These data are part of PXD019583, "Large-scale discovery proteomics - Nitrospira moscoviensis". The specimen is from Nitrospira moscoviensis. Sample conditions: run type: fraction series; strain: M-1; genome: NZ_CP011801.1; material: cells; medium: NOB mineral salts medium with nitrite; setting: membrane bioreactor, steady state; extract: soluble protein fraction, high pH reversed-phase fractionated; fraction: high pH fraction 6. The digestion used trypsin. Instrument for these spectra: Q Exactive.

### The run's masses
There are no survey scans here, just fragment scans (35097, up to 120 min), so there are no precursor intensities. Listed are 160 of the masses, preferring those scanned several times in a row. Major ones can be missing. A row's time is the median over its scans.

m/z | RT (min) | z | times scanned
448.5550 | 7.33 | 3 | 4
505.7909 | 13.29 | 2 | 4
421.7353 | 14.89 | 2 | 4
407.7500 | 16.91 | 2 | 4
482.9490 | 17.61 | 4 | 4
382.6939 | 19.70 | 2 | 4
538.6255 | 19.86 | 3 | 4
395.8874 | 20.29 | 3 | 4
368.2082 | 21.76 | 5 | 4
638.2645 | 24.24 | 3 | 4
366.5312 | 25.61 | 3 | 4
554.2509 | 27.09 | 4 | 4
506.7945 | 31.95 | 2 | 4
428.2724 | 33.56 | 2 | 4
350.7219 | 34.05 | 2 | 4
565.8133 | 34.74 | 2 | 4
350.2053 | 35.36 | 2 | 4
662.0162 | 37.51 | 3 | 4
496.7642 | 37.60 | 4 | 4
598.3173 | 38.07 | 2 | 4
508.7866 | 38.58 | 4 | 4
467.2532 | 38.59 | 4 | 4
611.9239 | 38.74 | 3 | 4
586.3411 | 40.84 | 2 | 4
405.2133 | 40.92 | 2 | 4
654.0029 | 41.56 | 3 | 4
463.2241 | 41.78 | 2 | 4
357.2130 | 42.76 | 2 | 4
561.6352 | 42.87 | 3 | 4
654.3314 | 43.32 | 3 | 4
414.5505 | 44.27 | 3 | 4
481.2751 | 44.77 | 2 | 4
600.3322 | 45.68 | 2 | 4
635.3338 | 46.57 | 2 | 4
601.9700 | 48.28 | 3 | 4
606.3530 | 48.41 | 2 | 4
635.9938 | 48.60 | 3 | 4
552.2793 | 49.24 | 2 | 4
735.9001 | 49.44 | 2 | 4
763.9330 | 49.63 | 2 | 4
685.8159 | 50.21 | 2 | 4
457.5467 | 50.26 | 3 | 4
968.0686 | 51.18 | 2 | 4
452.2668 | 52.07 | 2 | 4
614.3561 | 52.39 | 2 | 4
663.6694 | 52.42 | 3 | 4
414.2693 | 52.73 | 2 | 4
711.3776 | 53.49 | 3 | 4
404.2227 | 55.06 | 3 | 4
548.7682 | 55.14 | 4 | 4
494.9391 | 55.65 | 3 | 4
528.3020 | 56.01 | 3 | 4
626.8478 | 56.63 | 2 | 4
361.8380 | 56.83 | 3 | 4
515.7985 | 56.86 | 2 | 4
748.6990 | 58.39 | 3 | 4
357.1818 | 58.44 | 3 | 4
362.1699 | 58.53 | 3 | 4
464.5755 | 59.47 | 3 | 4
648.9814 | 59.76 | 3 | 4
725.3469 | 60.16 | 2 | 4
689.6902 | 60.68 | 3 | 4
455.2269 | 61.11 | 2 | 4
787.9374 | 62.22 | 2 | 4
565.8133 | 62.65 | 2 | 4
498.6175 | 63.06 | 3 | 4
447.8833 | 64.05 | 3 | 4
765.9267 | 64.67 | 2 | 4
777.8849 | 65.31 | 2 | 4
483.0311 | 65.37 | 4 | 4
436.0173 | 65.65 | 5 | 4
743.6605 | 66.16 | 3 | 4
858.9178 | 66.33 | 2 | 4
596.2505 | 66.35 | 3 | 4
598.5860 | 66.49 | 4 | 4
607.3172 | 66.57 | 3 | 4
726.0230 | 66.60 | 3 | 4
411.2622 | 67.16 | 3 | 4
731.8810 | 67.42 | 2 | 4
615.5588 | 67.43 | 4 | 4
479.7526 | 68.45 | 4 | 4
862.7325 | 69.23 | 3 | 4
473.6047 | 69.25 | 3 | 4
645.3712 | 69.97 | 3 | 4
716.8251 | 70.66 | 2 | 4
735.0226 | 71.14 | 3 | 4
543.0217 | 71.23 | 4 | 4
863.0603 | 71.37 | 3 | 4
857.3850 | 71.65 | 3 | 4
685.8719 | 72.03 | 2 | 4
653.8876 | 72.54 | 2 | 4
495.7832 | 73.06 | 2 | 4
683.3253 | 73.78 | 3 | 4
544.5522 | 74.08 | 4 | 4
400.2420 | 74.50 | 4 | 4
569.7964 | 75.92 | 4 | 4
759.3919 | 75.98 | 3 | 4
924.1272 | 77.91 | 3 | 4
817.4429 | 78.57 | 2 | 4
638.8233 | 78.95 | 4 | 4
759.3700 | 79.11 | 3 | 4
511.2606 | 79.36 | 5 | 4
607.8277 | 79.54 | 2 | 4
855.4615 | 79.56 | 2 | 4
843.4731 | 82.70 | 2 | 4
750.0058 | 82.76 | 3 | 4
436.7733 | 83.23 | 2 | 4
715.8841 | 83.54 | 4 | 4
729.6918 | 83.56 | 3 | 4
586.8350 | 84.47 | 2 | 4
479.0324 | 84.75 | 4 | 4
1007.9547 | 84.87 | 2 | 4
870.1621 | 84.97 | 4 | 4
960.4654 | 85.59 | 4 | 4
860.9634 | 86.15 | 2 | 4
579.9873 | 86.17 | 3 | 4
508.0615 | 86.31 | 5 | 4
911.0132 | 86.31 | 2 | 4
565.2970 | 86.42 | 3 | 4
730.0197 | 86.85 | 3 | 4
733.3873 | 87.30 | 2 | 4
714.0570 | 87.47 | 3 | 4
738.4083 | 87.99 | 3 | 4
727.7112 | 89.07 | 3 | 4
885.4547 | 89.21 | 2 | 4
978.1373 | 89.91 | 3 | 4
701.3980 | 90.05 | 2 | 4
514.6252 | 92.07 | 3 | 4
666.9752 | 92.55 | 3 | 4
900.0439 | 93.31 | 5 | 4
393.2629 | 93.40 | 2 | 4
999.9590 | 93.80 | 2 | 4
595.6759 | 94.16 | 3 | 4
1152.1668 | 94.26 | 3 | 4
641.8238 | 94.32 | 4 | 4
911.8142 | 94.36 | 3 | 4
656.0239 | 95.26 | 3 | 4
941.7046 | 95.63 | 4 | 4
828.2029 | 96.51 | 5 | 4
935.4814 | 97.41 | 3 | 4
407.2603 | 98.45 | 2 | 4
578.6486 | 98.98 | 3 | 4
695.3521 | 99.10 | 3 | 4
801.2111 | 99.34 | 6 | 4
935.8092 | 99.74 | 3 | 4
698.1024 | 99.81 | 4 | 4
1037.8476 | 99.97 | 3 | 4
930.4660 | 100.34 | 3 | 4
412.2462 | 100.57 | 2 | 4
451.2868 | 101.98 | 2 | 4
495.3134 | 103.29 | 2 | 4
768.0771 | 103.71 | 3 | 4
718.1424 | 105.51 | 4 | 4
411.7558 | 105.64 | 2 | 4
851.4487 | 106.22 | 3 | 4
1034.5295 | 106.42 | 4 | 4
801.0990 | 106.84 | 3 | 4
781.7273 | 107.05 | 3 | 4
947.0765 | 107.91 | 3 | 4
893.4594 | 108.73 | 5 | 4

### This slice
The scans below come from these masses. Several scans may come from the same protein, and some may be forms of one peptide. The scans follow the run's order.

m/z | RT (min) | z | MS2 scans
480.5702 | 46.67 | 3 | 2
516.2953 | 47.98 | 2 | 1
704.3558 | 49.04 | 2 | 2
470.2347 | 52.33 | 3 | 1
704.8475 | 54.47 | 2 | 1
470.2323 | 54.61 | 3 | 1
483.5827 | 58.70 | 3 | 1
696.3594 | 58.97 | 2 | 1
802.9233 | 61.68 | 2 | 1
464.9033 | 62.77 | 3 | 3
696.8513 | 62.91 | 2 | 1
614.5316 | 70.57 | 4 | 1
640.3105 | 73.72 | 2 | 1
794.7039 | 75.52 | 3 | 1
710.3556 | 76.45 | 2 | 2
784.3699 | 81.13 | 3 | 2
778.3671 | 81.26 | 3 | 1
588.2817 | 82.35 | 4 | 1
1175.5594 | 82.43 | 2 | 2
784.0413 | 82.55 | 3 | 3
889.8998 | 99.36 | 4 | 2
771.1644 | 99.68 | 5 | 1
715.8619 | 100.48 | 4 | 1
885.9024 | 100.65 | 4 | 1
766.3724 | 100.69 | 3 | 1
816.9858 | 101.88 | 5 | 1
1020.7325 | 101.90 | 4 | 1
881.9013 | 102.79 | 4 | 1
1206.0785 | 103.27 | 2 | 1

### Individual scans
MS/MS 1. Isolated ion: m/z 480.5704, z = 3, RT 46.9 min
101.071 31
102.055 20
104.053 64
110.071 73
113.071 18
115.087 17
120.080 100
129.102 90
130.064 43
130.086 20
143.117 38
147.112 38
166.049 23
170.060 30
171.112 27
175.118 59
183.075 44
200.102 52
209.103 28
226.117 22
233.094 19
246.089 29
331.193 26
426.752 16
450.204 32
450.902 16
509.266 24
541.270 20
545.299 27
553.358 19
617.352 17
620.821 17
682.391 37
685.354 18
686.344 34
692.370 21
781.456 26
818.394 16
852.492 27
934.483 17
Candidate peptides:
1) LGGMM(ox)VW(diox)DLNKK - 0.35
Protein: Putative Nitrite oxidoreductase, alpha subunit (NITMOv2_4538, A0A0K2GJY5), if the peptide is right
Identified fragments: y1 = 147.112, y5 = 617.352, y7 = 934.483, y8(2+) = 541.270, b2 = 171.112, y1-H2O = 129.102, y1-NH3 = 130.086, y6-NH3 = 818.394, y8-CH4SO(2+) = 509.266, a2 = 143.117, imm(M) = 104.053

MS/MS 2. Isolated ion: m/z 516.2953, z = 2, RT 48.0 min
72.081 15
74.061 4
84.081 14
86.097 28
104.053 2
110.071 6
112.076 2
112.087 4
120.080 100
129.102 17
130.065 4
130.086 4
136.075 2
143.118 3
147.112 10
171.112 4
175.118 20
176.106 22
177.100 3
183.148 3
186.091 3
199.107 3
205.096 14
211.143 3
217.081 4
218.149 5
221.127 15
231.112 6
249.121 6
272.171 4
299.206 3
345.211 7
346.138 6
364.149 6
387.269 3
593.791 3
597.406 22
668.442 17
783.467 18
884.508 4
Candidate peptides:
1) FTDAPILVR - 0.99
Protein: Putative Nitrite oxidoreductase, alpha subunit (NITMOv2_4538, A0A0K2GJY5)
Identified fragments: y1 = 175.118, y3 = 387.269, y5 = 597.406, y5(2+) = 299.206, y6 = 668.442, y7 = 783.467, y8 = 884.508, b2 = 249.121, b3 = 364.149, b2-H2O = 231.112, b3-H2O = 346.138, a2 = 221.127, internal PI-CO = 183.148, internal PI = 211.143, internal TD = 217.081, imm(V) = 72.081, imm(T) = 74.061, imm(L/I) = 86.097, imm(R-NH3) = 112.087, imm(F) = 120.080

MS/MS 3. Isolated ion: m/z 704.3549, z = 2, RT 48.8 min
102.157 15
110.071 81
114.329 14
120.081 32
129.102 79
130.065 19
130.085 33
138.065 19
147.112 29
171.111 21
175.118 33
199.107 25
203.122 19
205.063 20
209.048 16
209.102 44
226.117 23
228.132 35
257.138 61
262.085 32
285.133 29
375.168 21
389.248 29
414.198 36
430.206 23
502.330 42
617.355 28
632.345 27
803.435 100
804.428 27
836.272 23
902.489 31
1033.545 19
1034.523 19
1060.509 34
Candidate peptides:
1) LGGM(ox)MVWDLNKK - 0.98
Protein: Putative Nitrite oxidoreductase, alpha subunit (NITMOv2_4538, A0A0K2GJY5)
Identified fragments: y1 = 147.112, y3 = 389.248, y4 = 502.330, y5 = 617.355, y6 = 803.435, y8 = 1033.545, b2 = 171.111, b3 = 228.132, b4 = 375.168, y1-H2O = 129.102, y1-NH3 = 130.085, internal GGM(ox) = 262.085

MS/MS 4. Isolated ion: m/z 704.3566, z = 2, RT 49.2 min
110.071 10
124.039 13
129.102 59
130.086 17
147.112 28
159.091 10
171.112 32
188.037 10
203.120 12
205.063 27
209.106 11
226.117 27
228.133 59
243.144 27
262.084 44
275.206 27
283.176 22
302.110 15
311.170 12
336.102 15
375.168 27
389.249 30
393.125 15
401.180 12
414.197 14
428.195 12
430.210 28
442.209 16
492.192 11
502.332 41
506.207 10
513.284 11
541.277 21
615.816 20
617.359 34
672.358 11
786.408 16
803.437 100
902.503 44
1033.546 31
The same precursor as scan 3 and at about the same time. Recurring here: scan 3's b3, b4, y1, y3, y4, y5, y6 and y8.
Candidate peptides:
1) LGGM(ox)MVWDLNKK - 0.99
Protein: Putative Nitrite oxidoreductase, alpha subunit (NITMOv2_4538, A0A0K2GJY5)
Identified fragments: y1 = 147.112, y2 = 275.206, y3 = 389.249, y4 = 502.332, y5 = 617.359, y6 = 803.437, y7 = 902.503, y8 = 1033.546, b2 = 171.112, b3 = 228.133, b4 = 375.168, b5 = 506.207, y1-H2O = 129.102, y1-NH3 = 130.086, y6-NH3 = 786.408, b4-CH4SO = 311.170, b5-CH4SO = 442.209, b6-CH4SO = 541.277, precursor-CH4SO(2+) = 672.358, internal GM(ox) = 205.063, internal NK = 243.144, internal GGM(ox) = 262.084, internal WD = 302.110, internal GM(ox)M = 336.102, internal GGM(ox)M = 393.125, internal VWD = 401.180, imm(W) = 159.091

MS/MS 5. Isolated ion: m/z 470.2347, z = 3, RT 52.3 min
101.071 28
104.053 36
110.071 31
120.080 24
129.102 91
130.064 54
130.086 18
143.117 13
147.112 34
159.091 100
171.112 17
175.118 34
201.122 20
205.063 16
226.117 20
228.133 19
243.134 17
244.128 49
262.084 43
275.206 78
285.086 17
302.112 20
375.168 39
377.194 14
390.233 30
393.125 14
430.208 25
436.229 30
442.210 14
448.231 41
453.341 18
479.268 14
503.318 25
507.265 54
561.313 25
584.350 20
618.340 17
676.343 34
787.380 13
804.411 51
Relative to scan 4, this peptide measures about 0.98 Da heavier. The peaks in common include scan 4's b2, b3, b4, y1 and y2. Moved by the same mass: that scan's y3 to 390.233, y4 to 503.318, y5 to 618.340.
Candidate peptides:
1) LGGM(ox)MVWDLN(deam)KK - 0.70
2) LGGMM(ox)VWDLN(deam)KK - 0.30
Protein: Putative Nitrite oxidoreductase, alpha subunit (NITMOv2_4538, A0A0K2GJY5)
Identified fragments under the best match: y1 = 147.112, y2 = 275.206, y3 = 390.233, y4 = 503.318, y5 = 618.340, b2 = 171.112, b3 = 228.133, b4 = 375.168, y1-H2O = 129.102, y1-NH3 = 130.086, b5-CH4SO = 442.210, a2 = 143.117, internal GGM(ox) = 262.084, internal GGM(ox)M = 393.125, imm(M) = 104.053, imm(W) = 159.091

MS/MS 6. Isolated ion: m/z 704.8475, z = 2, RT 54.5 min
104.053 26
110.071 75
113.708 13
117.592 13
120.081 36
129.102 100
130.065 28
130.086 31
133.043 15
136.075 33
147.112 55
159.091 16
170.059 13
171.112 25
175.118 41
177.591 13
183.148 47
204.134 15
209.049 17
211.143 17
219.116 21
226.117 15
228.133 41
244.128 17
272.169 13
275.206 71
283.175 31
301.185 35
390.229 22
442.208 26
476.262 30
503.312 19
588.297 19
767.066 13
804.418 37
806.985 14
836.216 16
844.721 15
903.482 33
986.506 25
Against scan 4, this peptide measures about 0.98 Da heavier. The peaks in common include scan 4's b2, b3, y1 and y2. Shifted by that mass: scan 4's y3 to 390.229, y4 to 503.312, y6 to 804.418, y7 to 903.482.
Candidate peptides:
1) LGGMM(ox)VWDLN(deam)KK - 0.75
2) LGGM(ox)MVWDLN(deam)KK - 0.20
Protein: Putative Nitrite oxidoreductase, alpha subunit (NITMOv2_4538, A0A0K2GJY5)
Identified fragments under the best match: y1 = 147.112, y2 = 275.206, y3 = 390.229, y4 = 503.312, y6 = 804.418, y7 = 903.482, b2 = 171.112, b3 = 228.133, y1-H2O = 129.102, y1-NH3 = 130.086, b5-CH4SO = 442.208, imm(M) = 104.053, imm(W) = 159.091

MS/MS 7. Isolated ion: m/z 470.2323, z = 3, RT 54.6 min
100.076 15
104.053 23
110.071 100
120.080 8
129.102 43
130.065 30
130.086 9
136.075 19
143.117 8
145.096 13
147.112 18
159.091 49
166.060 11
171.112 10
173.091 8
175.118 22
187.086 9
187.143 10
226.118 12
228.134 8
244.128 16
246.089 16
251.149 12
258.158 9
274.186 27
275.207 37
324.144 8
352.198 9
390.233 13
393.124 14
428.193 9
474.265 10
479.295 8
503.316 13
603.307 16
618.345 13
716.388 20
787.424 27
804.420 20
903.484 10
Against scan 4, this peptide measures about 0.98 Da heavier. Shared peaks include that scan's b2, b3, y1 and y2. Moved by the same mass: scan 4's y3 to 390.233, y4 to 503.316, y5 to 618.345, y6 to 804.420, y7 to 903.484.
Candidate peptides:
1) LGGMM(ox)VWDLN(deam)KK - 0.65
2) LGGM(ox)MVWDLN(deam)KK - 0.35
Protein: Putative Nitrite oxidoreductase, alpha subunit (NITMOv2_4538, A0A0K2GJY5)
Identified fragments under the best match: y1 = 147.112, y2 = 275.207, y3 = 390.233, y4 = 503.316, y5 = 618.345, y6 = 804.420, y7 = 903.484, b2 = 171.112, b3 = 228.134, y1-H2O = 129.102, y1-NH3 = 130.086, a2 = 143.117, internal GGM = 246.089, internal GGMM(ox) = 393.124, imm(M) = 104.053, imm(W) = 159.091

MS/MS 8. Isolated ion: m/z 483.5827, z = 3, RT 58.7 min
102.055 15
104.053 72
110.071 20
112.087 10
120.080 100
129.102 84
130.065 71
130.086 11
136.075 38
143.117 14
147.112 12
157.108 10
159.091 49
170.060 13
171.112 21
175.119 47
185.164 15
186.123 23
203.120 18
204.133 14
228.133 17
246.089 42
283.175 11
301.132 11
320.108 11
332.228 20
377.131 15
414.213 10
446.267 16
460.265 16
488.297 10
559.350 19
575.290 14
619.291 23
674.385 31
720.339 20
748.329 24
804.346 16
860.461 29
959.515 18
Against scan 4, this peptide measures about 41.03 Da heavier. The peaks in common include scan 4's b2, b3 and y1.
Candidate peptides:
1) LGGMMVWDLNK(cam)K - 0.75
Protein: Putative Nitrite oxidoreductase, alpha subunit (NITMOv2_4538, A0A0K2GJY5), if the peptide is right
Identified fragments: y1 = 147.112, y2 = 332.228, y3 = 446.267, y4 = 559.350, y5 = 674.385, y6 = 860.461, y7 = 959.515, b2 = 171.112, b3 = 228.133, y1-H2O = 129.102, y1-NH3 = 130.086, a2 = 143.117, internal GGM = 246.089, internal GMM = 320.108, internal GGMM = 377.131, imm(M) = 104.053, imm(W) = 159.091

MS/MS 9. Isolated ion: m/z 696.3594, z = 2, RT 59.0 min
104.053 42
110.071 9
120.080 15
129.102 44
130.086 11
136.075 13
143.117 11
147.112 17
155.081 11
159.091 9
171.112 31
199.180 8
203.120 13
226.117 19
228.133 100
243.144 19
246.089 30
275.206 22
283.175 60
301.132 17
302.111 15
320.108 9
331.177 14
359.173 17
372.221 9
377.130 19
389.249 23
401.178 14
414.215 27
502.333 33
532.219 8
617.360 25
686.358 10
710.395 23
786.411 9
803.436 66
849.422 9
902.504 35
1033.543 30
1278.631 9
Compared with scan 3, this peptide measures about 15.99 Da lighter. Shared peaks include scan 3's b2, b3, y1, y3, y4, y5, y6 and y8. Moved by the same mass: scan 3's b4 to 359.173.
Candidate peptides:
1) LGGMMVWDLNKK - 0.99
Protein: Putative Nitrite oxidoreductase, alpha subunit (NITMOv2_4538, A0A0K2GJY5)
Identified fragments: y1 = 147.112, y2 = 275.206, y3 = 389.249, y4 = 502.333, y5 = 617.360, y6 = 803.436, y7 = 902.504, y8 = 1033.543, y11 = 1278.631, b2 = 171.112, b3 = 228.133, b4 = 359.173, y1-H2O = 129.102, y1-NH3 = 130.086, y3-NH3 = 372.221, y6-NH3 = 786.411, a2 = 143.117, a4 = 331.177, internal NK = 243.144, internal GGM = 246.089, internal WD = 302.111, internal GMM = 320.108, internal GGMM = 377.130, internal VWD = 401.178, internal MVWD = 532.219, imm(M) = 104.053, imm(W) = 159.091

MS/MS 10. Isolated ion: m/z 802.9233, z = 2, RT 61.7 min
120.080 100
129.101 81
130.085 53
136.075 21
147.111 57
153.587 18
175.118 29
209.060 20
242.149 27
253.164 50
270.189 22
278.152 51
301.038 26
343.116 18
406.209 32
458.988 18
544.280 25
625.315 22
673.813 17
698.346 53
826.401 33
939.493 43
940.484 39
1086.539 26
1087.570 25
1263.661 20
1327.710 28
Candidate peptides:
1) LRPESDGALFLGAMK - 0.99
Protein: Putative Nitrite oxidoreductase, alpha subunit (NITMOv2_4538, A0A0K2GJY5)
Identified fragments: y1 = 147.111, y2 = 278.152, y4 = 406.209, b2 = 270.189, b6 = 698.346, b8 = 826.401, b9 = 939.493, b10 = 1086.539, b13 = 1327.710, y1-H2O = 129.101, y1-NH3 = 130.085, b2-NH3 = 253.164, internal GAL = 242.149, imm(F) = 120.080

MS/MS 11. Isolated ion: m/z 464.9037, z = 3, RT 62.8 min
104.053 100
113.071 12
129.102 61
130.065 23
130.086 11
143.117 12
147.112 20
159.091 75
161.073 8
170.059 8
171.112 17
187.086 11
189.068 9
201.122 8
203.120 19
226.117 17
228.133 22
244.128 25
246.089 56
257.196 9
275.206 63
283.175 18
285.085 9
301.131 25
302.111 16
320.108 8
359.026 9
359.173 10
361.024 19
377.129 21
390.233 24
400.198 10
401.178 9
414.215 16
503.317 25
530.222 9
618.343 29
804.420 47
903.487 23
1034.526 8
Relative to scan 9, this peptide measures about 0.99 Da heavier. Recurring here: scan 9's b2, b3, b4, y1 and y2. Shifted by that mass: that scan's y3 to 390.233, y4 to 503.317, y5 to 618.343, y6 to 804.420, y7 to 903.487.
Candidate peptides:
1) LGGMMVWDLN(deam)KK - 0.99
Protein: Putative Nitrite oxidoreductase, alpha subunit (NITMOv2_4538, A0A0K2GJY5)
Identified fragments: y1 = 147.112, y2 = 275.206, y3 = 390.233, y4 = 503.317, y5 = 618.343, y6 = 804.420, y7 = 903.487, y8 = 1034.526, b2 = 171.112, b3 = 228.133, b4 = 359.173, y1-H2O = 129.102, y1-NH3 = 130.086, y2-H2O = 257.196, a2 = 143.117, internal GM-CO = 161.073, internal GM = 189.068, internal N(deam)K = 244.128, internal GGM = 246.089, internal WD = 302.111, internal GMM = 320.108, internal GGMM = 377.129, internal VWD = 401.178, internal WDLN(deam) = 530.222, imm(M) = 104.053, imm(W) = 159.091

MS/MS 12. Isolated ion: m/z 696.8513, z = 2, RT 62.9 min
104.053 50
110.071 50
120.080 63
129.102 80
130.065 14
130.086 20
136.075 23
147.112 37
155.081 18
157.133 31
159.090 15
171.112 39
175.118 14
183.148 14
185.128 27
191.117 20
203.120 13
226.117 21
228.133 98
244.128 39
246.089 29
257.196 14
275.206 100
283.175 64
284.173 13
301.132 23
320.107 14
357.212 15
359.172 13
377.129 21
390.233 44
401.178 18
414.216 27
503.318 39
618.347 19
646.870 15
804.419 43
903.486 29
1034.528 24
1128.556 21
The same neutral mass as scan 11, in a different charge state and at about the same time. Shared peaks include that scan's y1, y2, y3, y4, y5, y6, y7 and y8.
Candidate peptides:
1) LGGMMVWDLN(deam)KK - 0.99
Protein: Putative Nitrite oxidoreductase, alpha subunit (NITMOv2_4538, A0A0K2GJY5)
Identified fragments: y1 = 147.112, y2 = 275.206, y3 = 390.233, y4 = 503.318, y5 = 618.347, y6 = 804.419, y7 = 903.486, y8 = 1034.528, b2 = 171.112, b3 = 228.133, b4 = 359.172, y1-H2O = 129.102, y1-NH3 = 130.086, y2-H2O = 257.196, internal N(deam)K = 244.128, internal GGM = 246.089, internal GMM = 320.107, internal LN(deam)K = 357.212, internal GGMM = 377.129, internal VWD = 401.178, imm(M) = 104.053, imm(W) = 159.090

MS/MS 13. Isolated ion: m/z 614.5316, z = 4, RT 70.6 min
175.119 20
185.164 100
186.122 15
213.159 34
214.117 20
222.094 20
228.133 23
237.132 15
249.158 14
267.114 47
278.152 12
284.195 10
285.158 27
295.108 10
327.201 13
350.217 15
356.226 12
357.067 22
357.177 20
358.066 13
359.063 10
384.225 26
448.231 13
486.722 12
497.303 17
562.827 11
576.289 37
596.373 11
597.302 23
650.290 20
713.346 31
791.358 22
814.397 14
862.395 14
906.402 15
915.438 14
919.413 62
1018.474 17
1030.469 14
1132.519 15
Candidate peptides:
1) MYLVHFQDYDLDTTHQIC(cam)R - 0.99
Protein: Putative Nitrite oxidoreductase, alpha subunit (NITMOv2_4538, A0A0K2GJY5)
Identified fragments: y1 = 175.119, y3 = 448.231, y4 = 576.289, y5 = 713.346, y5(2+) = 357.177, y6 = 814.397, y7 = 915.438, y8 = 1030.469, y14(2+) = 906.402, y15(3+) = 650.290, b2 = 295.108, a2 = 267.114, internal LVH = 350.217

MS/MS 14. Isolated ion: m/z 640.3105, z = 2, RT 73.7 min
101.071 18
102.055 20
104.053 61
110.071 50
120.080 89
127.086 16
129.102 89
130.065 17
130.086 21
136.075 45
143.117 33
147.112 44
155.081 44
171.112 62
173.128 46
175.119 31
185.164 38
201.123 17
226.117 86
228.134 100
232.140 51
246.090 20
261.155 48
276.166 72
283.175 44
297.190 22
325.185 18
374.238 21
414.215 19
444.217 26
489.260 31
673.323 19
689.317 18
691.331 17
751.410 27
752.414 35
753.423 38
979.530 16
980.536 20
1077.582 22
Relative to scan 3, this peptide measures about 128.09 Da lighter. The peaks in common include that scan's b2, b3 and y1. Shifted by that mass: that scan's y3 to 261.155 (y2 here), y4 to 374.238 (y3 here), y5 to 489.260 (y4 here).
Candidate peptides:
1) LGGMM(ox)VWDLNK - 0.80
2) LGGM(ox)MVWDLNK - 0.20
Protein: Putative Nitrite oxidoreductase, alpha subunit (NITMOv2_4538, A0A0K2GJY5)
Identified fragments under the best match: y1 = 147.112, y2 = 261.155, y3 = 374.238, y4 = 489.260, b2 = 171.112, b3 = 228.134, y1-H2O = 129.102, y1-NH3 = 130.086, a2 = 143.117, internal GGM = 246.090, imm(M) = 104.053

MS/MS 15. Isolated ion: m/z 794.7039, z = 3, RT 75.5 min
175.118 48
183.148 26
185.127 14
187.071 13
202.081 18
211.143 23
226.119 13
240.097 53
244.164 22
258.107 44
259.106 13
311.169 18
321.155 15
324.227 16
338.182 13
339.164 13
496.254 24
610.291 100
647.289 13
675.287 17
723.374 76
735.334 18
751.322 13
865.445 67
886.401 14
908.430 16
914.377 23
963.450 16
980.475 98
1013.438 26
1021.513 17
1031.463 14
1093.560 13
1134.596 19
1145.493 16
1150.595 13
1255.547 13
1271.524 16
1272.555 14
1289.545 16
Candidate peptides:
1) EQVGW(diox)HYVNSGIDAALNGTYR - 0.85
Protein: Putative Nitrite oxidoreductase, alpha subunit (NITMOv2_4538, A0A0K2GJY5)
Identified fragments: y1 = 175.118, y2 = 338.182, y4 = 496.254, y5 = 610.291, y6 = 723.374, y8 = 865.445, y9 = 980.475, y10 = 1093.560, y11 = 1150.595, b2 = 258.107, b8 = 1031.463, b9 = 1145.493, b11 = 1289.545, y2-NH3 = 321.155, y9-NH3 = 963.450, b2-H2O = 240.097, b3-H2O = 339.164, b6-H2O = 751.322, b7-H2O = 914.377, b8-H2O = 1013.438, b11-H2O = 1271.524, internal AL = 185.127, internal DA = 187.071, internal NS = 202.081

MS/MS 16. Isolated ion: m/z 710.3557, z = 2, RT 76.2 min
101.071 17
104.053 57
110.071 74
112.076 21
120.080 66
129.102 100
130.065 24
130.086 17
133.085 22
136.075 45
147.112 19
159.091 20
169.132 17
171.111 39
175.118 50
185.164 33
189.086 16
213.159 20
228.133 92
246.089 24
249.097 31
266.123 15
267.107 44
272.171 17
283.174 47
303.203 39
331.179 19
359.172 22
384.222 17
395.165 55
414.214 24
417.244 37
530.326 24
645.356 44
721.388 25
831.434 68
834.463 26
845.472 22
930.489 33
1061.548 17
Against scan 9, the neutral mass is about 27.99 Da heavier. Recurring here: that scan's b2, b3, b4 and y1. Moved by the same mass: scan 9's y2 to 303.203, y3 to 417.244, y4 to 530.326, y5 to 645.356, y6 to 831.434.
Candidate peptides:
1) LGGMMVWDLNK(fo)K - 0.90
Protein: Putative Nitrite oxidoreductase, alpha subunit (NITMOv2_4538, A0A0K2GJY5)
Identified fragments: y1 = 147.112, y2 = 303.203, y3 = 417.244, y4 = 530.326, y5 = 645.356, y6 = 831.434, y7 = 930.489, y8 = 1061.548, b2 = 171.111, b3 = 228.133, b4 = 359.172, y1-H2O = 129.102, y1-NH3 = 130.086, a4 = 331.179, internal GGM = 246.089, internal LNK(fo) = 384.222, imm(M) = 104.053, imm(W) = 159.091

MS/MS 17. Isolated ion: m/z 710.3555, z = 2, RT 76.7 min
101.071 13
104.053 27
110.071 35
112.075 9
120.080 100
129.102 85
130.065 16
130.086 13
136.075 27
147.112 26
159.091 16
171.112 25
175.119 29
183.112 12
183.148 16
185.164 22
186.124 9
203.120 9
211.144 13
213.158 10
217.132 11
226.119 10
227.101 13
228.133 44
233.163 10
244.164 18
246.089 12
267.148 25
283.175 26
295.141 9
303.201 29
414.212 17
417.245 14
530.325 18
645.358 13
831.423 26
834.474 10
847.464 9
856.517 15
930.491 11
Same precursor as scan 16 and at about the same time. Shared peaks include that scan's b3, y1, y2, y3, y4, y5, y6 and y7.
Candidate peptides:
1) LGGMMVWDLNK(fo)K - 0.90
Protein: Putative Nitrite oxidoreductase, alpha subunit (NITMOv2_4538, A0A0K2GJY5)
Identified fragments: y1 = 147.112, y2 = 303.201, y3 = 417.245, y4 = 530.325, y5 = 645.358, y6 = 831.423, y7 = 930.491, b2 = 171.112, b3 = 228.133, y1-H2O = 129.102, y1-NH3 = 130.086, internal GGM = 246.089, imm(M) = 104.053, imm(W) = 159.091

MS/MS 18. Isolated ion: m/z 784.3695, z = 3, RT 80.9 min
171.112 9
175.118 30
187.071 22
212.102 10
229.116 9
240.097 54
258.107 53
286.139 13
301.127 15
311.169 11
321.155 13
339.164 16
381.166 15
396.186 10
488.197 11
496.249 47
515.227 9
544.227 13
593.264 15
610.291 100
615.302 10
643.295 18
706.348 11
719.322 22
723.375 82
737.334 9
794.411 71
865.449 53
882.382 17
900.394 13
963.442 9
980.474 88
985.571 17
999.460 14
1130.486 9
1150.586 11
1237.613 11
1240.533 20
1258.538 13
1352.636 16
Relative to scan 15, the neutral mass is about 31.00 Da lighter. Recurring here: scan 15's b2, y1, y4, y5, y6, y8, y9 and y11. Shifted by that mass: that scan's b11 to 1258.538.
Candidate peptides:
1) EQVGWHYVN(deam)SGIDAALNGTYR - 0.98
Protein: Putative Nitrite oxidoreductase, alpha subunit (NITMOv2_4538, A0A0K2GJY5)
Identified fragments: y1 = 175.118, y4 = 496.249, y5 = 610.291, y6 = 723.375, y7 = 794.411, y8 = 865.449, y9 = 980.474, y11 = 1150.586, y12 = 1237.613, y13 = 1352.636, b2 = 258.107, b6 = 737.334, b7 = 900.394, b8 = 999.460, b11 = 1258.538, y2-NH3 = 321.155, y5-NH3 = 593.264, y6-NH3 = 706.348, y9-NH3 = 963.442, b2-H2O = 240.097, b3-H2O = 339.164, b4-H2O = 396.186, b6-H2O = 719.322, b7-H2O = 882.382, b11-H2O = 1240.533, internal GI = 171.112, internal DA = 187.071, internal ID = 229.116, internal GID = 286.139, internal HY = 301.127, internal GWH = 381.166, internal GWHY = 544.227

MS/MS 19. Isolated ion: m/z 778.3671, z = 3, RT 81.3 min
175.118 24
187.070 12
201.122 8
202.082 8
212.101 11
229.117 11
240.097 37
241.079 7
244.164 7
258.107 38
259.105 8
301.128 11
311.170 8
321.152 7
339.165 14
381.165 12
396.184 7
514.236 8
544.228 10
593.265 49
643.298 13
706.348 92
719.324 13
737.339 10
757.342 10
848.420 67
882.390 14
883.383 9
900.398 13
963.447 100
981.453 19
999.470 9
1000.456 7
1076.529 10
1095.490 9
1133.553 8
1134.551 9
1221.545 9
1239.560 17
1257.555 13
Against scan 18, this peptide measures about 18.01 Da lighter. The peaks in common include that scan's b2, b6, b7, b8 and y1.
Candidate peptides:
1) EQVGWHYVNSGIDAALN(-nh3)GTYR - 0.70
Protein: Putative Nitrite oxidoreductase, alpha subunit (NITMOv2_4538, A0A0K2GJY5), if the peptide is right
Identified fragments: y1 = 175.118, y5 = 593.265, y6 = 706.348, y8 = 848.420, y9 = 963.447, y10 = 1076.529, y11 = 1133.553, b2 = 258.107, b6 = 737.339, b7 = 900.398, b8 = 999.470, b11 = 1257.555, y2-NH3 = 321.152, b2-H2O = 240.097, b2-NH3 = 241.079, b3-H2O = 339.165, b4-H2O = 396.184, b6-H2O = 719.324, b7-H2O = 882.390, b8-H2O = 981.453, b9-H2O = 1095.490, internal DA = 187.070, internal ID-CO = 201.122, internal NS = 202.082, internal ID = 229.117, internal HY = 301.128, internal GWH = 381.165, internal HYVN = 514.236, internal GWHY = 544.228, y11+i = 1134.551

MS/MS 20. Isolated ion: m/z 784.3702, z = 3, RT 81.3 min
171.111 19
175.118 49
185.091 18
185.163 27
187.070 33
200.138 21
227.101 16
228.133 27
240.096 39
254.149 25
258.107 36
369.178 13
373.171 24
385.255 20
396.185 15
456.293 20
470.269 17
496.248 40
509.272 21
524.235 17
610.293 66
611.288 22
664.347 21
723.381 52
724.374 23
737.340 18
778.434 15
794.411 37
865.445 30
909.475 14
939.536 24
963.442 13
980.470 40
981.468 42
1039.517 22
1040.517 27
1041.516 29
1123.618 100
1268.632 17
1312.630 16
Candidate peptides:
1) EQVGWHYVN(deam)SGIDAALNGTYR - 0.25
2) EQVGWHYVNSGIDAALN(deam)GTYR - 0.15
Protein: Putative Nitrite oxidoreductase, alpha subunit (NITMOv2_4538, A0A0K2GJY5), if the peptide is right
Identified fragments under the best match: y1 = 175.118, y4 = 496.248, y5 = 610.293, y6 = 723.381, y7 = 794.411, y8 = 865.445, y9 = 980.470, b2 = 258.107, b6 = 737.340, b6(2+) = 369.178, y9-NH3 = 963.442, b2-H2O = 240.096, b4-H2O = 396.185, b8-H2O = 981.468, internal GI = 171.111, internal DA = 187.070, internal QV-CO = 200.138, internal QV = 228.133, internal N(deam)SGI = 373.171

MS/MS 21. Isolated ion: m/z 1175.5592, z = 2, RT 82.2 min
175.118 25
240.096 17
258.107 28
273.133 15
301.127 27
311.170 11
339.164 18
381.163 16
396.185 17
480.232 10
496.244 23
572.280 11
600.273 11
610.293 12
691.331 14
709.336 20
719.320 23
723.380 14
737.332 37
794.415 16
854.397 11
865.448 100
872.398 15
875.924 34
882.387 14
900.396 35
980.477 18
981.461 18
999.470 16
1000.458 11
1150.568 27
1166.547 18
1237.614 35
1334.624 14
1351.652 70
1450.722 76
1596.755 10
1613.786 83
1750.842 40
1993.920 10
Compared with scan 18, this peptide measures about 0.98 Da lighter. Recurring here: that scan's y4, y5, y6, y7, y8, y9, y11 and y12. Moved by the same mass: that scan's y13 to 1351.652.
Candidate peptides:
1) EQVGWHYVNSGIDAALNGTYR - 0.99
Protein: Putative Nitrite oxidoreductase, alpha subunit (NITMOv2_4538, A0A0K2GJY5)
Identified fragments: y1 = 175.118, y4 = 496.244, y5 = 610.293, y6 = 723.380, y7 = 794.415, y8 = 865.448, y9 = 980.477, y11 = 1150.568, y12 = 1237.614, y13 = 1351.652, y14 = 1450.722, y15 = 1613.786, y16 = 1750.842, y16(2+) = 875.924, y18 = 1993.920, b2 = 258.107, b5 = 600.273, b6 = 737.332, b7 = 900.396, b8 = 999.470, y13-NH3 = 1334.624, y15-NH3 = 1596.755, b2-H2O = 240.096, b3-H2O = 339.164, b4-H2O = 396.185, b6-H2O = 719.320, b7-H2O = 882.387, b8-H2O = 981.461, a5 = 572.280, a6 = 709.336, a7 = 872.398, precursor-H2O(2+) = 1166.547, internal HY-CO = 273.133, internal HY = 301.127, internal GWH = 381.163, internal VGWH = 480.232

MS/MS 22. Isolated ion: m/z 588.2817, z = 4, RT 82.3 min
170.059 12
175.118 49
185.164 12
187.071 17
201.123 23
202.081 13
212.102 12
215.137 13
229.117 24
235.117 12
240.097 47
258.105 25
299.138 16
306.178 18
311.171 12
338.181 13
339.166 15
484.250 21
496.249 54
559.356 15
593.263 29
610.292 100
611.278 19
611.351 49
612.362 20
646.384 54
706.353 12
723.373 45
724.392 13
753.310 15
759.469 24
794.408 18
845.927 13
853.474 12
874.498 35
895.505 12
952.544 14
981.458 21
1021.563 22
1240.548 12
The same neutral mass as scan 21, at another charge and at about the same time. Recurring here: scan 21's b2, y1, y4, y5, y6 and y7.
Candidate peptides:
1) EQVGWHYVNSGIDAALNGTYR - 0.90
Protein: Putative Nitrite oxidoreductase, alpha subunit (NITMOv2_4538, A0A0K2GJY5)
Identified fragments: y1 = 175.118, y2 = 338.181, y4 = 496.249, y5 = 610.292, y6 = 723.373, y7 = 794.408, b2 = 258.105, y5-NH3 = 593.263, y6-NH3 = 706.353, b2-H2O = 240.097, b3-H2O = 339.166, b8-H2O = 981.458, internal DA = 187.071, internal ID-CO = 201.123, internal NS = 202.081, internal ID = 229.117
Probably co-isolated: GPFDLSASLLR (2+, m/z 588.32): y5 = 559.356, y6 = 646.384, y7 = 759.469, y8 = 874.498, y9 = 1021.563

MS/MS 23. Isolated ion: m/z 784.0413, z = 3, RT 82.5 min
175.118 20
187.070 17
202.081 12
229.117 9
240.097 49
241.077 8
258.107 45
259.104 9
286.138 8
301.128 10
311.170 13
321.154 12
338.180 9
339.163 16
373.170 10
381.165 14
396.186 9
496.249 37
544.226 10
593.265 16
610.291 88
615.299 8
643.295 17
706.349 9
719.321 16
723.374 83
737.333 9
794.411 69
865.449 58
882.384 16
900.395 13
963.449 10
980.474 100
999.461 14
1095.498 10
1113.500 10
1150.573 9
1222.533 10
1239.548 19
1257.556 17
The same neutral mass as scan 21, at another charge and at about the same time. Shared peaks include scan 21's y1, y4, y5, y6, y7, y8, y9 and y11.
Candidate peptides:
1) EQVGWHYVNSGIDAALNGTYR - 0.99
Protein: Putative Nitrite oxidoreductase, alpha subunit (NITMOv2_4538, A0A0K2GJY5)
Identified fragments: y1 = 175.118, y2 = 338.180, y4 = 496.249, y5 = 610.291, y6 = 723.374, y7 = 794.411, y8 = 865.449, y9 = 980.474, y11 = 1150.573, b2 = 258.107, b6 = 737.333, b7 = 900.395, b8 = 999.461, b9 = 1113.500, b11 = 1257.556, y2-NH3 = 321.154, y5-NH3 = 593.265, y6-NH3 = 706.349, y9-NH3 = 963.449, b2-H2O = 240.097, b3-H2O = 339.163, b4-H2O = 396.186, b6-H2O = 719.321, b7-H2O = 882.384, b9-H2O = 1095.498, b11-H2O = 1239.548, internal DA = 187.070, internal NS = 202.081, internal ID = 229.117, internal NSG = 259.104, internal GID = 286.138, internal HY = 301.128, internal SGID = 373.170, internal GWH = 381.165, internal GWHY = 544.226

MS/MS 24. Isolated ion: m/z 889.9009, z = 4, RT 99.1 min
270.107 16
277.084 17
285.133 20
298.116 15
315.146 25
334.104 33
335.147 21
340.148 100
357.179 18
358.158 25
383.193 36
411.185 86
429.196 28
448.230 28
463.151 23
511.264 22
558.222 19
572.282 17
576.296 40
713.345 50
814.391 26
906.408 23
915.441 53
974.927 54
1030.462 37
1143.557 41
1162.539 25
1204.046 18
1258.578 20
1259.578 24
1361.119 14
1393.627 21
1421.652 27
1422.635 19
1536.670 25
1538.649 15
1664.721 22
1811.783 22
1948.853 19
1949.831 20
Compared with scan 13, the neutral mass is about 1101.48 Da heavier. The peaks in common include scan 13's y3, y4, y5, y5(2+), y6, y7, y8 and y14(2+).
Candidate peptides:
1) EIDAM(ox)PVWQM(ox)YLVHFQDYDLDTTHQIC(cam)R - 0.99
Protein: Putative Nitrite oxidoreductase, alpha subunit (NITMOv2_4538, A0A0K2GJY5)
Identified fragments: y2 = 335.147, y3 = 448.230, y4 = 576.296, y5 = 713.345, y5(2+) = 357.179, y6 = 814.391, y7 = 915.441, y8 = 1030.462, y9 = 1143.557, y9(2+) = 572.282, y10 = 1258.578, y11 = 1421.652, y12 = 1536.670, y13 = 1664.721, y14 = 1811.783, y14(2+) = 906.408, y15 = 1948.853, y15(2+) = 974.927, y18(2+) = 1162.539, b3 = 358.158, b4 = 429.196, b23(2+) = 1422.635, b3-H2O = 340.148, b4-H2O = 411.185, b5-H2O = 558.222, internal HF = 285.133, internal WQ = 315.146, internal DAM(ox) = 334.104, internal PVWQ = 511.264, y10+i = 1259.578

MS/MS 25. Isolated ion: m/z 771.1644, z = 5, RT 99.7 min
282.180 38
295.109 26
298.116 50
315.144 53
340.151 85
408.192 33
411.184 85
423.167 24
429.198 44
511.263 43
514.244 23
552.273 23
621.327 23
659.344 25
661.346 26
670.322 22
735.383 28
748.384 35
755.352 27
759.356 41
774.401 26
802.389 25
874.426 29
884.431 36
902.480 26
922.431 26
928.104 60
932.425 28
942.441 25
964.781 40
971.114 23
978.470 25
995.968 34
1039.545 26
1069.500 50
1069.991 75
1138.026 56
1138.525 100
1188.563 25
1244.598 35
Candidate peptides:
1) EIDAMPVWQMYLVHFQDYDLDTTHQIC(cam)RTPK as its M+1 isotope - 0.85
Protein: Putative Nitrite oxidoreductase, alpha subunit (NITMOv2_4538, A0A0K2GJY5)
Identified fragments: y5 = 661.346, y7 = 902.480, y8 = 1039.545, y10(2+) = 621.327, y12(2+) = 735.383, y14(2+) = 874.426, y16(2+) = 995.968, y17(2+) = 1069.500, y18(2+) = 1138.026, b4 = 429.198, b8 = 942.441, y8-H2O(2+) = 511.263, y11-NH3(2+) = 670.322, b3-H2O = 340.151, b4-H2O = 411.184, b15-NH3(2+) = 922.431, internal MY = 295.109, internal WQ = 315.144, internal MYL = 408.192, internal QMY = 423.167, y18(2+)+i = 1138.525

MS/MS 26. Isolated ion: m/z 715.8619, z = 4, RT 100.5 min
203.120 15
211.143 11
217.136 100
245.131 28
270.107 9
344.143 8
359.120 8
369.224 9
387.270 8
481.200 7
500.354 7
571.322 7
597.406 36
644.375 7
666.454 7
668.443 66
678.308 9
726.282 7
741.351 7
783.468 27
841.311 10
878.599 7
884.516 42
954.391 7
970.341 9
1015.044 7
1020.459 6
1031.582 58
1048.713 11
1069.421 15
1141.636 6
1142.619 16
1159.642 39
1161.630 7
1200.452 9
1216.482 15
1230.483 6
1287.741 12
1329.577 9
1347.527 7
Compared with scan 2, this peptide measures about 1828.84 Da heavier. Shared peaks include that scan's y3, y5, y6, y7 and y8.
Candidate peptides:
1) IMVDENMHDIDFLKQFTDAPILVR - 0.90
Protein: Putative Nitrite oxidoreductase, alpha subunit (NITMOv2_4538, A0A0K2GJY5)
Identified fragments: y3 = 387.270, y4 = 500.354, y5 = 597.406, y6 = 668.443, y7 = 783.468, y8 = 884.516, y9 = 1031.582, y10 = 1159.642, y11 = 1287.741, y11(2+) = 644.375, b2 = 245.131, y10-H2O = 1141.636, y10-NH3 = 1142.619, y10-H2O(2+) = 571.322, a2 = 217.136, internal PI = 211.143, internal VDE = 344.143, internal DEN = 359.120, internal HDID = 481.200

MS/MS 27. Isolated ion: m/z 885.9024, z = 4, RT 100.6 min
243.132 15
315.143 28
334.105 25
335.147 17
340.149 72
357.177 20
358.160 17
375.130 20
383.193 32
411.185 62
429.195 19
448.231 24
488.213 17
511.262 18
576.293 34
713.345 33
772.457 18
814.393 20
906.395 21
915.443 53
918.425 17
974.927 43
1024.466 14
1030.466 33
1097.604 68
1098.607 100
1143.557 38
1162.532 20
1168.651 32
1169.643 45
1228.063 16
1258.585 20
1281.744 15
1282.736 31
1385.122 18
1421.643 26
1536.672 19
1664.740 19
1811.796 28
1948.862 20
Against scan 24, the neutral mass is about 15.99 Da lighter. Recurring here: scan 24's y11, y12, y13, y14, y14(2+), y15, y15(2+) and y18(2+).
Candidate peptides:
1) EIDAM(ox)PVWQMYLVHFQDYDLDTTHQIC(cam)R - 0.90
2) EIDAMPVWQM(ox)YLVHFQDYDLDTTHQIC(cam)R - 0.10
Protein: Putative Nitrite oxidoreductase, alpha subunit (NITMOv2_4538, A0A0K2GJY5)
Identified fragments under the best match: y2 = 335.147, y3 = 448.231, y4 = 576.293, y5 = 713.345, y5(2+) = 357.177, y6 = 814.393, y7 = 915.443, y8 = 1030.466, y9 = 1143.557, y10 = 1258.585, y11 = 1421.643, y12 = 1536.672, y13 = 1664.740, y14 = 1811.796, y14(2+) = 906.395, y15 = 1948.862, y15(2+) = 974.927, y16(2+) = 1024.466, y18(2+) = 1162.532, y19(2+) = 1228.063, y21(2+) = 1385.122, b2 = 243.132, b3 = 358.160, b4 = 429.195, b3-H2O = 340.149, b4-H2O = 411.185, internal WQ = 315.143, internal DAM(ox) = 334.105, internal PVWQ = 511.262

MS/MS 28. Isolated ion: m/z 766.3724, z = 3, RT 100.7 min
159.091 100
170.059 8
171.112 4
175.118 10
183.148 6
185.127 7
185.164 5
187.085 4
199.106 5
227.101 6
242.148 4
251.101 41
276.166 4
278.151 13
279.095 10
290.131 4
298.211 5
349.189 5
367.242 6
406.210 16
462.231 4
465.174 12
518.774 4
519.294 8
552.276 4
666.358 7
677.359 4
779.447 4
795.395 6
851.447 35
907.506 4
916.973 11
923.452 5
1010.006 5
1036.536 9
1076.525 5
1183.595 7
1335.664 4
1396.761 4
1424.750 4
Candidate peptides:
1) DYWMPLRPESDGALFLGAMK - 0.99
Protein: Putative Nitrite oxidoreductase, alpha subunit (NITMOv2_4538, A0A0K2GJY5)
Identified fragments: y2 = 278.151, y3 = 349.189, y4 = 406.210, y5 = 519.294, y6 = 666.358, y7 = 779.447, y9 = 907.506, y13 = 1335.664, y16(2+) = 851.447, y17(2+) = 916.973, y18(2+) = 1010.006, b2 = 279.095, b3 = 465.174, a2 = 251.101, internal LG = 171.112, internal AL = 185.127, internal PE-CO = 199.106, internal PE = 227.101, internal GAL = 242.148, internal PLR = 367.242, imm(W) = 159.091

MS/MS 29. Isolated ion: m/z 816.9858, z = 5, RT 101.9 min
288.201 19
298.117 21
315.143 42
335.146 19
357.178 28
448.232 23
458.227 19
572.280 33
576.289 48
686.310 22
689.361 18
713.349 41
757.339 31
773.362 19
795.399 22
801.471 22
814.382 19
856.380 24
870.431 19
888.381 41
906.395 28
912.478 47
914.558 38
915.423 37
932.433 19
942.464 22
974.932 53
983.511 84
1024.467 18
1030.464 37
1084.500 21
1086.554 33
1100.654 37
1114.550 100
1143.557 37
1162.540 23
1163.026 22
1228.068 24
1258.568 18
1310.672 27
Candidate peptides:
1) LLN(deam)GREIDAMPVWQMYLVHFQDYDLDTTHQIC(cam)R as its M+2 isotope - 0.90
Protein: Putative Nitrite oxidoreductase, alpha subunit (NITMOv2_4538, A0A0K2GJY5)
Identified fragments: y2 = 335.146, y3 = 448.232, y4 = 576.289, y5 = 713.349, y5(2+) = 357.178, y7(2+) = 458.227, y8 = 1030.464, y9 = 1143.557, y9(2+) = 572.280, y10 = 1258.568, y14(2+) = 906.395, y15(2+) = 974.932, y16(2+) = 1024.467, y18(2+) = 1162.540, y19(2+) = 1228.068, b8 = 912.478, b9 = 983.511, b10 = 1114.550, b12 = 1310.672, a10 = 1086.554, internal WQ = 315.143

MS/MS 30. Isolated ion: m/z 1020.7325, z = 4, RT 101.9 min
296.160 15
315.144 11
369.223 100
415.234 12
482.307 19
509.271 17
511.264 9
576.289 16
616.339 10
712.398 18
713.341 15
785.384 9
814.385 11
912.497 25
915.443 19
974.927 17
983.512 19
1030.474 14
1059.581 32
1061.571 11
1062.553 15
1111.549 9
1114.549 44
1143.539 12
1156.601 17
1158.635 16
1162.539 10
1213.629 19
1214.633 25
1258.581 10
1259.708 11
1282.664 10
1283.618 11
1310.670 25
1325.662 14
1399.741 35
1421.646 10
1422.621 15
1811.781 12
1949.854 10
Candidate peptides:
1) LLN(deam)GREIDAMPVWQMYLVHFQDYDLDTTHQIC(cam)R as its M+1 isotope - 0.90
Protein: Putative Nitrite oxidoreductase, alpha subunit (NITMOv2_4538, A0A0K2GJY5)
Identified fragments: y4 = 576.289, y5 = 713.341, y6 = 814.385, y7 = 915.443, y8 = 1030.474, y9 = 1143.539, y10 = 1258.581, y11 = 1421.646, y14 = 1811.781, y15(2+) = 974.927, y18(2+) = 1162.539, b9 = 983.512, b10 = 1114.549, b12 = 1310.670, internal PVWQ = 511.264

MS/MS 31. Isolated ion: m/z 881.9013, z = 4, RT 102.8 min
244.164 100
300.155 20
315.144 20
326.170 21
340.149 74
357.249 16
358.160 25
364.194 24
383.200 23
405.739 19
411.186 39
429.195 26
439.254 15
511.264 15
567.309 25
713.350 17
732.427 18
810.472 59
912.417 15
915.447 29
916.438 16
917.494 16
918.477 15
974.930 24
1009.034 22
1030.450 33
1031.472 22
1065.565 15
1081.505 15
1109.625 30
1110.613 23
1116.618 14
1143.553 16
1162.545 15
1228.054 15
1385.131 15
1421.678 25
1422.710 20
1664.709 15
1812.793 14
Against scan 27, this peptide measures about 16.00 Da lighter. The peaks in common include that scan's y5, y7, y9, y13, y15(2+), y18(2+), y19(2+) and y21(2+).
Candidate peptides:
1) EIDAMPVWQMYLVHFQDYDLDTTHQIC(cam)R - 0.90
Protein: Putative Nitrite oxidoreductase, alpha subunit (NITMOv2_4538, A0A0K2GJY5)
Identified fragments: y5 = 713.350, y7 = 915.447, y9 = 1143.553, y13 = 1664.709, y15(2+) = 974.930, y18(2+) = 1162.545, y19(2+) = 1228.054, y21(2+) = 1385.131, b3 = 358.160, b4 = 429.195, b3-H2O = 340.149, b4-H2O = 411.186, internal IDA = 300.155, internal PVWQ = 511.264

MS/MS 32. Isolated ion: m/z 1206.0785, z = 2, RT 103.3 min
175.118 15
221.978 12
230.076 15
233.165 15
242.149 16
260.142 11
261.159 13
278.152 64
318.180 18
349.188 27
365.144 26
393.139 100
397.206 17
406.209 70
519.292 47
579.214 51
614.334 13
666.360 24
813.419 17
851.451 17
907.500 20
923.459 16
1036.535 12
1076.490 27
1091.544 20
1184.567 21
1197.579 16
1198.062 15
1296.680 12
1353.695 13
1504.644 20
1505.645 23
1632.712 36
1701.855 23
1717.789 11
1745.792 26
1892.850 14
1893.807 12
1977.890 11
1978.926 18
Against scan 28, the neutral mass is about 114.05 Da heavier. Shared peaks include scan 28's y2, y3, y4, y5, y6, y9 and y16(2+). Moved by the same mass: that scan's b2 to 393.139 (b3 here), b3 to 579.214 (b4 here).
Candidate peptides:
1) (carb)-ADYWMPLRPESDGALFLGAMK - 0.85
Protein: Putative Nitrite oxidoreductase, alpha subunit (NITMOv2_4538, A0A0K2GJY5)
Identified fragments: y2 = 278.152, y3 = 349.188, y4 = 406.209, y5 = 519.292, y6 = 666.360, y9 = 907.500, y16(2+) = 851.451, y19(2+) = 1091.544, b2 = 230.076, b3 = 393.139, b4 = 579.214, b8 = 1076.490, b12 = 1504.644, b14 = 1632.712, b15 = 1745.792, b16 = 1892.850, y2-H2O = 260.142, a3 = 365.144, a15 = 1717.789, internal LF-CO = 233.165, internal GAL = 242.149, internal LF = 261.159, internal FLG = 318.180, b12+i = 1505.645

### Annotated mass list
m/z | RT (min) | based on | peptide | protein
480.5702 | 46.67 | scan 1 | LGGMM(ox)VW(diox)DLNKK (only a guess) | Putative Nitrite oxidoreductase, alpha subunit (A0A0K2GJY5), if the peptide is right
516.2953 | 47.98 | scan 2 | FTDAPILVR | Putative Nitrite oxidoreductase, alpha subunit (A0A0K2GJY5)
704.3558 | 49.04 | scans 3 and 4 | LGGM(ox)MVWDLNKK | Putative Nitrite oxidoreductase, alpha subunit (A0A0K2GJY5)
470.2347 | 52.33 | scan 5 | LGGM(ox)MVWDLN(deam)KK (site uncertain) | Putative Nitrite oxidoreductase, alpha subunit (A0A0K2GJY5)
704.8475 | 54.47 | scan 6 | LGGMM(ox)VWDLN(deam)KK (site uncertain) | Putative Nitrite oxidoreductase, alpha subunit (A0A0K2GJY5)
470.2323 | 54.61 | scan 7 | LGGMM(ox)VWDLN(deam)KK (site uncertain) | Putative Nitrite oxidoreductase, alpha subunit (A0A0K2GJY5)
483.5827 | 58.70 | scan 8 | LGGMMVWDLNK(cam)K (uncertain) | Putative Nitrite oxidoreductase, alpha subunit (A0A0K2GJY5), if the peptide is right
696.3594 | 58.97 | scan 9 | LGGMMVWDLNKK | Putative Nitrite oxidoreductase, alpha subunit (A0A0K2GJY5)
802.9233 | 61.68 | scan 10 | LRPESDGALFLGAMK | Putative Nitrite oxidoreductase, alpha subunit (A0A0K2GJY5)
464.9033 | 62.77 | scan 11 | LGGMMVWDLN(deam)KK | Putative Nitrite oxidoreductase, alpha subunit (A0A0K2GJY5)
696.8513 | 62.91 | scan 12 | LGGMMVWDLN(deam)KK | Putative Nitrite oxidoreductase, alpha subunit (A0A0K2GJY5)
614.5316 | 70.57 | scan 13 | MYLVHFQDYDLDTTHQIC(cam)R | Putative Nitrite oxidoreductase, alpha subunit (A0A0K2GJY5)
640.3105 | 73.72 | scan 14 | LGGMM(ox)VWDLNK (site uncertain) | Putative Nitrite oxidoreductase, alpha subunit (A0A0K2GJY5)
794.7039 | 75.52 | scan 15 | EQVGW(diox)HYVNSGIDAALNGTYR | Putative Nitrite oxidoreductase, alpha subunit (A0A0K2GJY5)
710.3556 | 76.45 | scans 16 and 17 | LGGMMVWDLNK(fo)K | Putative Nitrite oxidoreductase, alpha subunit (A0A0K2GJY5)
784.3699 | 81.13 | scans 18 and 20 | EQVGWHYVN(deam)SGIDAALNGTYR | Putative Nitrite oxidoreductase, alpha subunit (A0A0K2GJY5)
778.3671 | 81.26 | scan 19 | EQVGWHYVNSGIDAALN(-nh3)GTYR (uncertain) | Putative Nitrite oxidoreductase, alpha subunit (A0A0K2GJY5), if the peptide is right
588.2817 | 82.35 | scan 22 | EQVGWHYVNSGIDAALNGTYR | Putative Nitrite oxidoreductase, alpha subunit (A0A0K2GJY5)
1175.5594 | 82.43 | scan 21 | EQVGWHYVNSGIDAALNGTYR | Putative Nitrite oxidoreductase, alpha subunit (A0A0K2GJY5)
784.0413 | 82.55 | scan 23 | EQVGWHYVNSGIDAALNGTYR | Putative Nitrite oxidoreductase, alpha subunit (A0A0K2GJY5)
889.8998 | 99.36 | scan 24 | EIDAM(ox)PVWQM(ox)YLVHFQDYDLDTTHQIC(cam)R | Putative Nitrite oxidoreductase, alpha subunit (A0A0K2GJY5)
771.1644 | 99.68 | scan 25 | EIDAMPVWQMYLVHFQDYDLDTTHQIC(cam)RTPK as its M+1 isotope | Putative Nitrite oxidoreductase, alpha subunit (A0A0K2GJY5)
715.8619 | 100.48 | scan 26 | IMVDENMHDIDFLKQFTDAPILVR | Putative Nitrite oxidoreductase, alpha subunit (A0A0K2GJY5)
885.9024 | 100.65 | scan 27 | EIDAM(ox)PVWQMYLVHFQDYDLDTTHQIC(cam)R (site uncertain) | Putative Nitrite oxidoreductase, alpha subunit (A0A0K2GJY5)
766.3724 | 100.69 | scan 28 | DYWMPLRPESDGALFLGAMK | Putative Nitrite oxidoreductase, alpha subunit (A0A0K2GJY5)
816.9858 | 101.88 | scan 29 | LLN(deam)GREIDAMPVWQMYLVHFQDYDLDTTHQIC(cam)R as its M+2 isotope | Putative Nitrite oxidoreductase, alpha subunit (A0A0K2GJY5)
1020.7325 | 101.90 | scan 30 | LLN(deam)GREIDAMPVWQMYLVHFQDYDLDTTHQIC(cam)R as its M+1 isotope | Putative Nitrite oxidoreductase, alpha subunit (A0A0K2GJY5)
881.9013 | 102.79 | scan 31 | EIDAMPVWQMYLVHFQDYDLDTTHQIC(cam)R | Putative Nitrite oxidoreductase, alpha subunit (A0A0K2GJY5)
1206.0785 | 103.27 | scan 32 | (carb)-ADYWMPLRPESDGALFLGAMK | Putative Nitrite oxidoreductase, alpha subunit (A0A0K2GJY5)

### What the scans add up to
- Scans 2, 3, 4, 5, 6, 7, 9, 10, 11, 12, 13, 14, 15, 16, 17, 18, 21, 22, 23, 24, 25, 26, 27, 28, 29, 30, 31 and 32: 12 peptides of Putative Nitrite oxidoreductase, alpha subunit (NITMOv2_4538, A0A0K2GJY5). These scans cover residues 345-389, 429-440, 448-468 and 471-506 of its 1145 residues. Scans 1, 8, 19 and 20 may belong here too.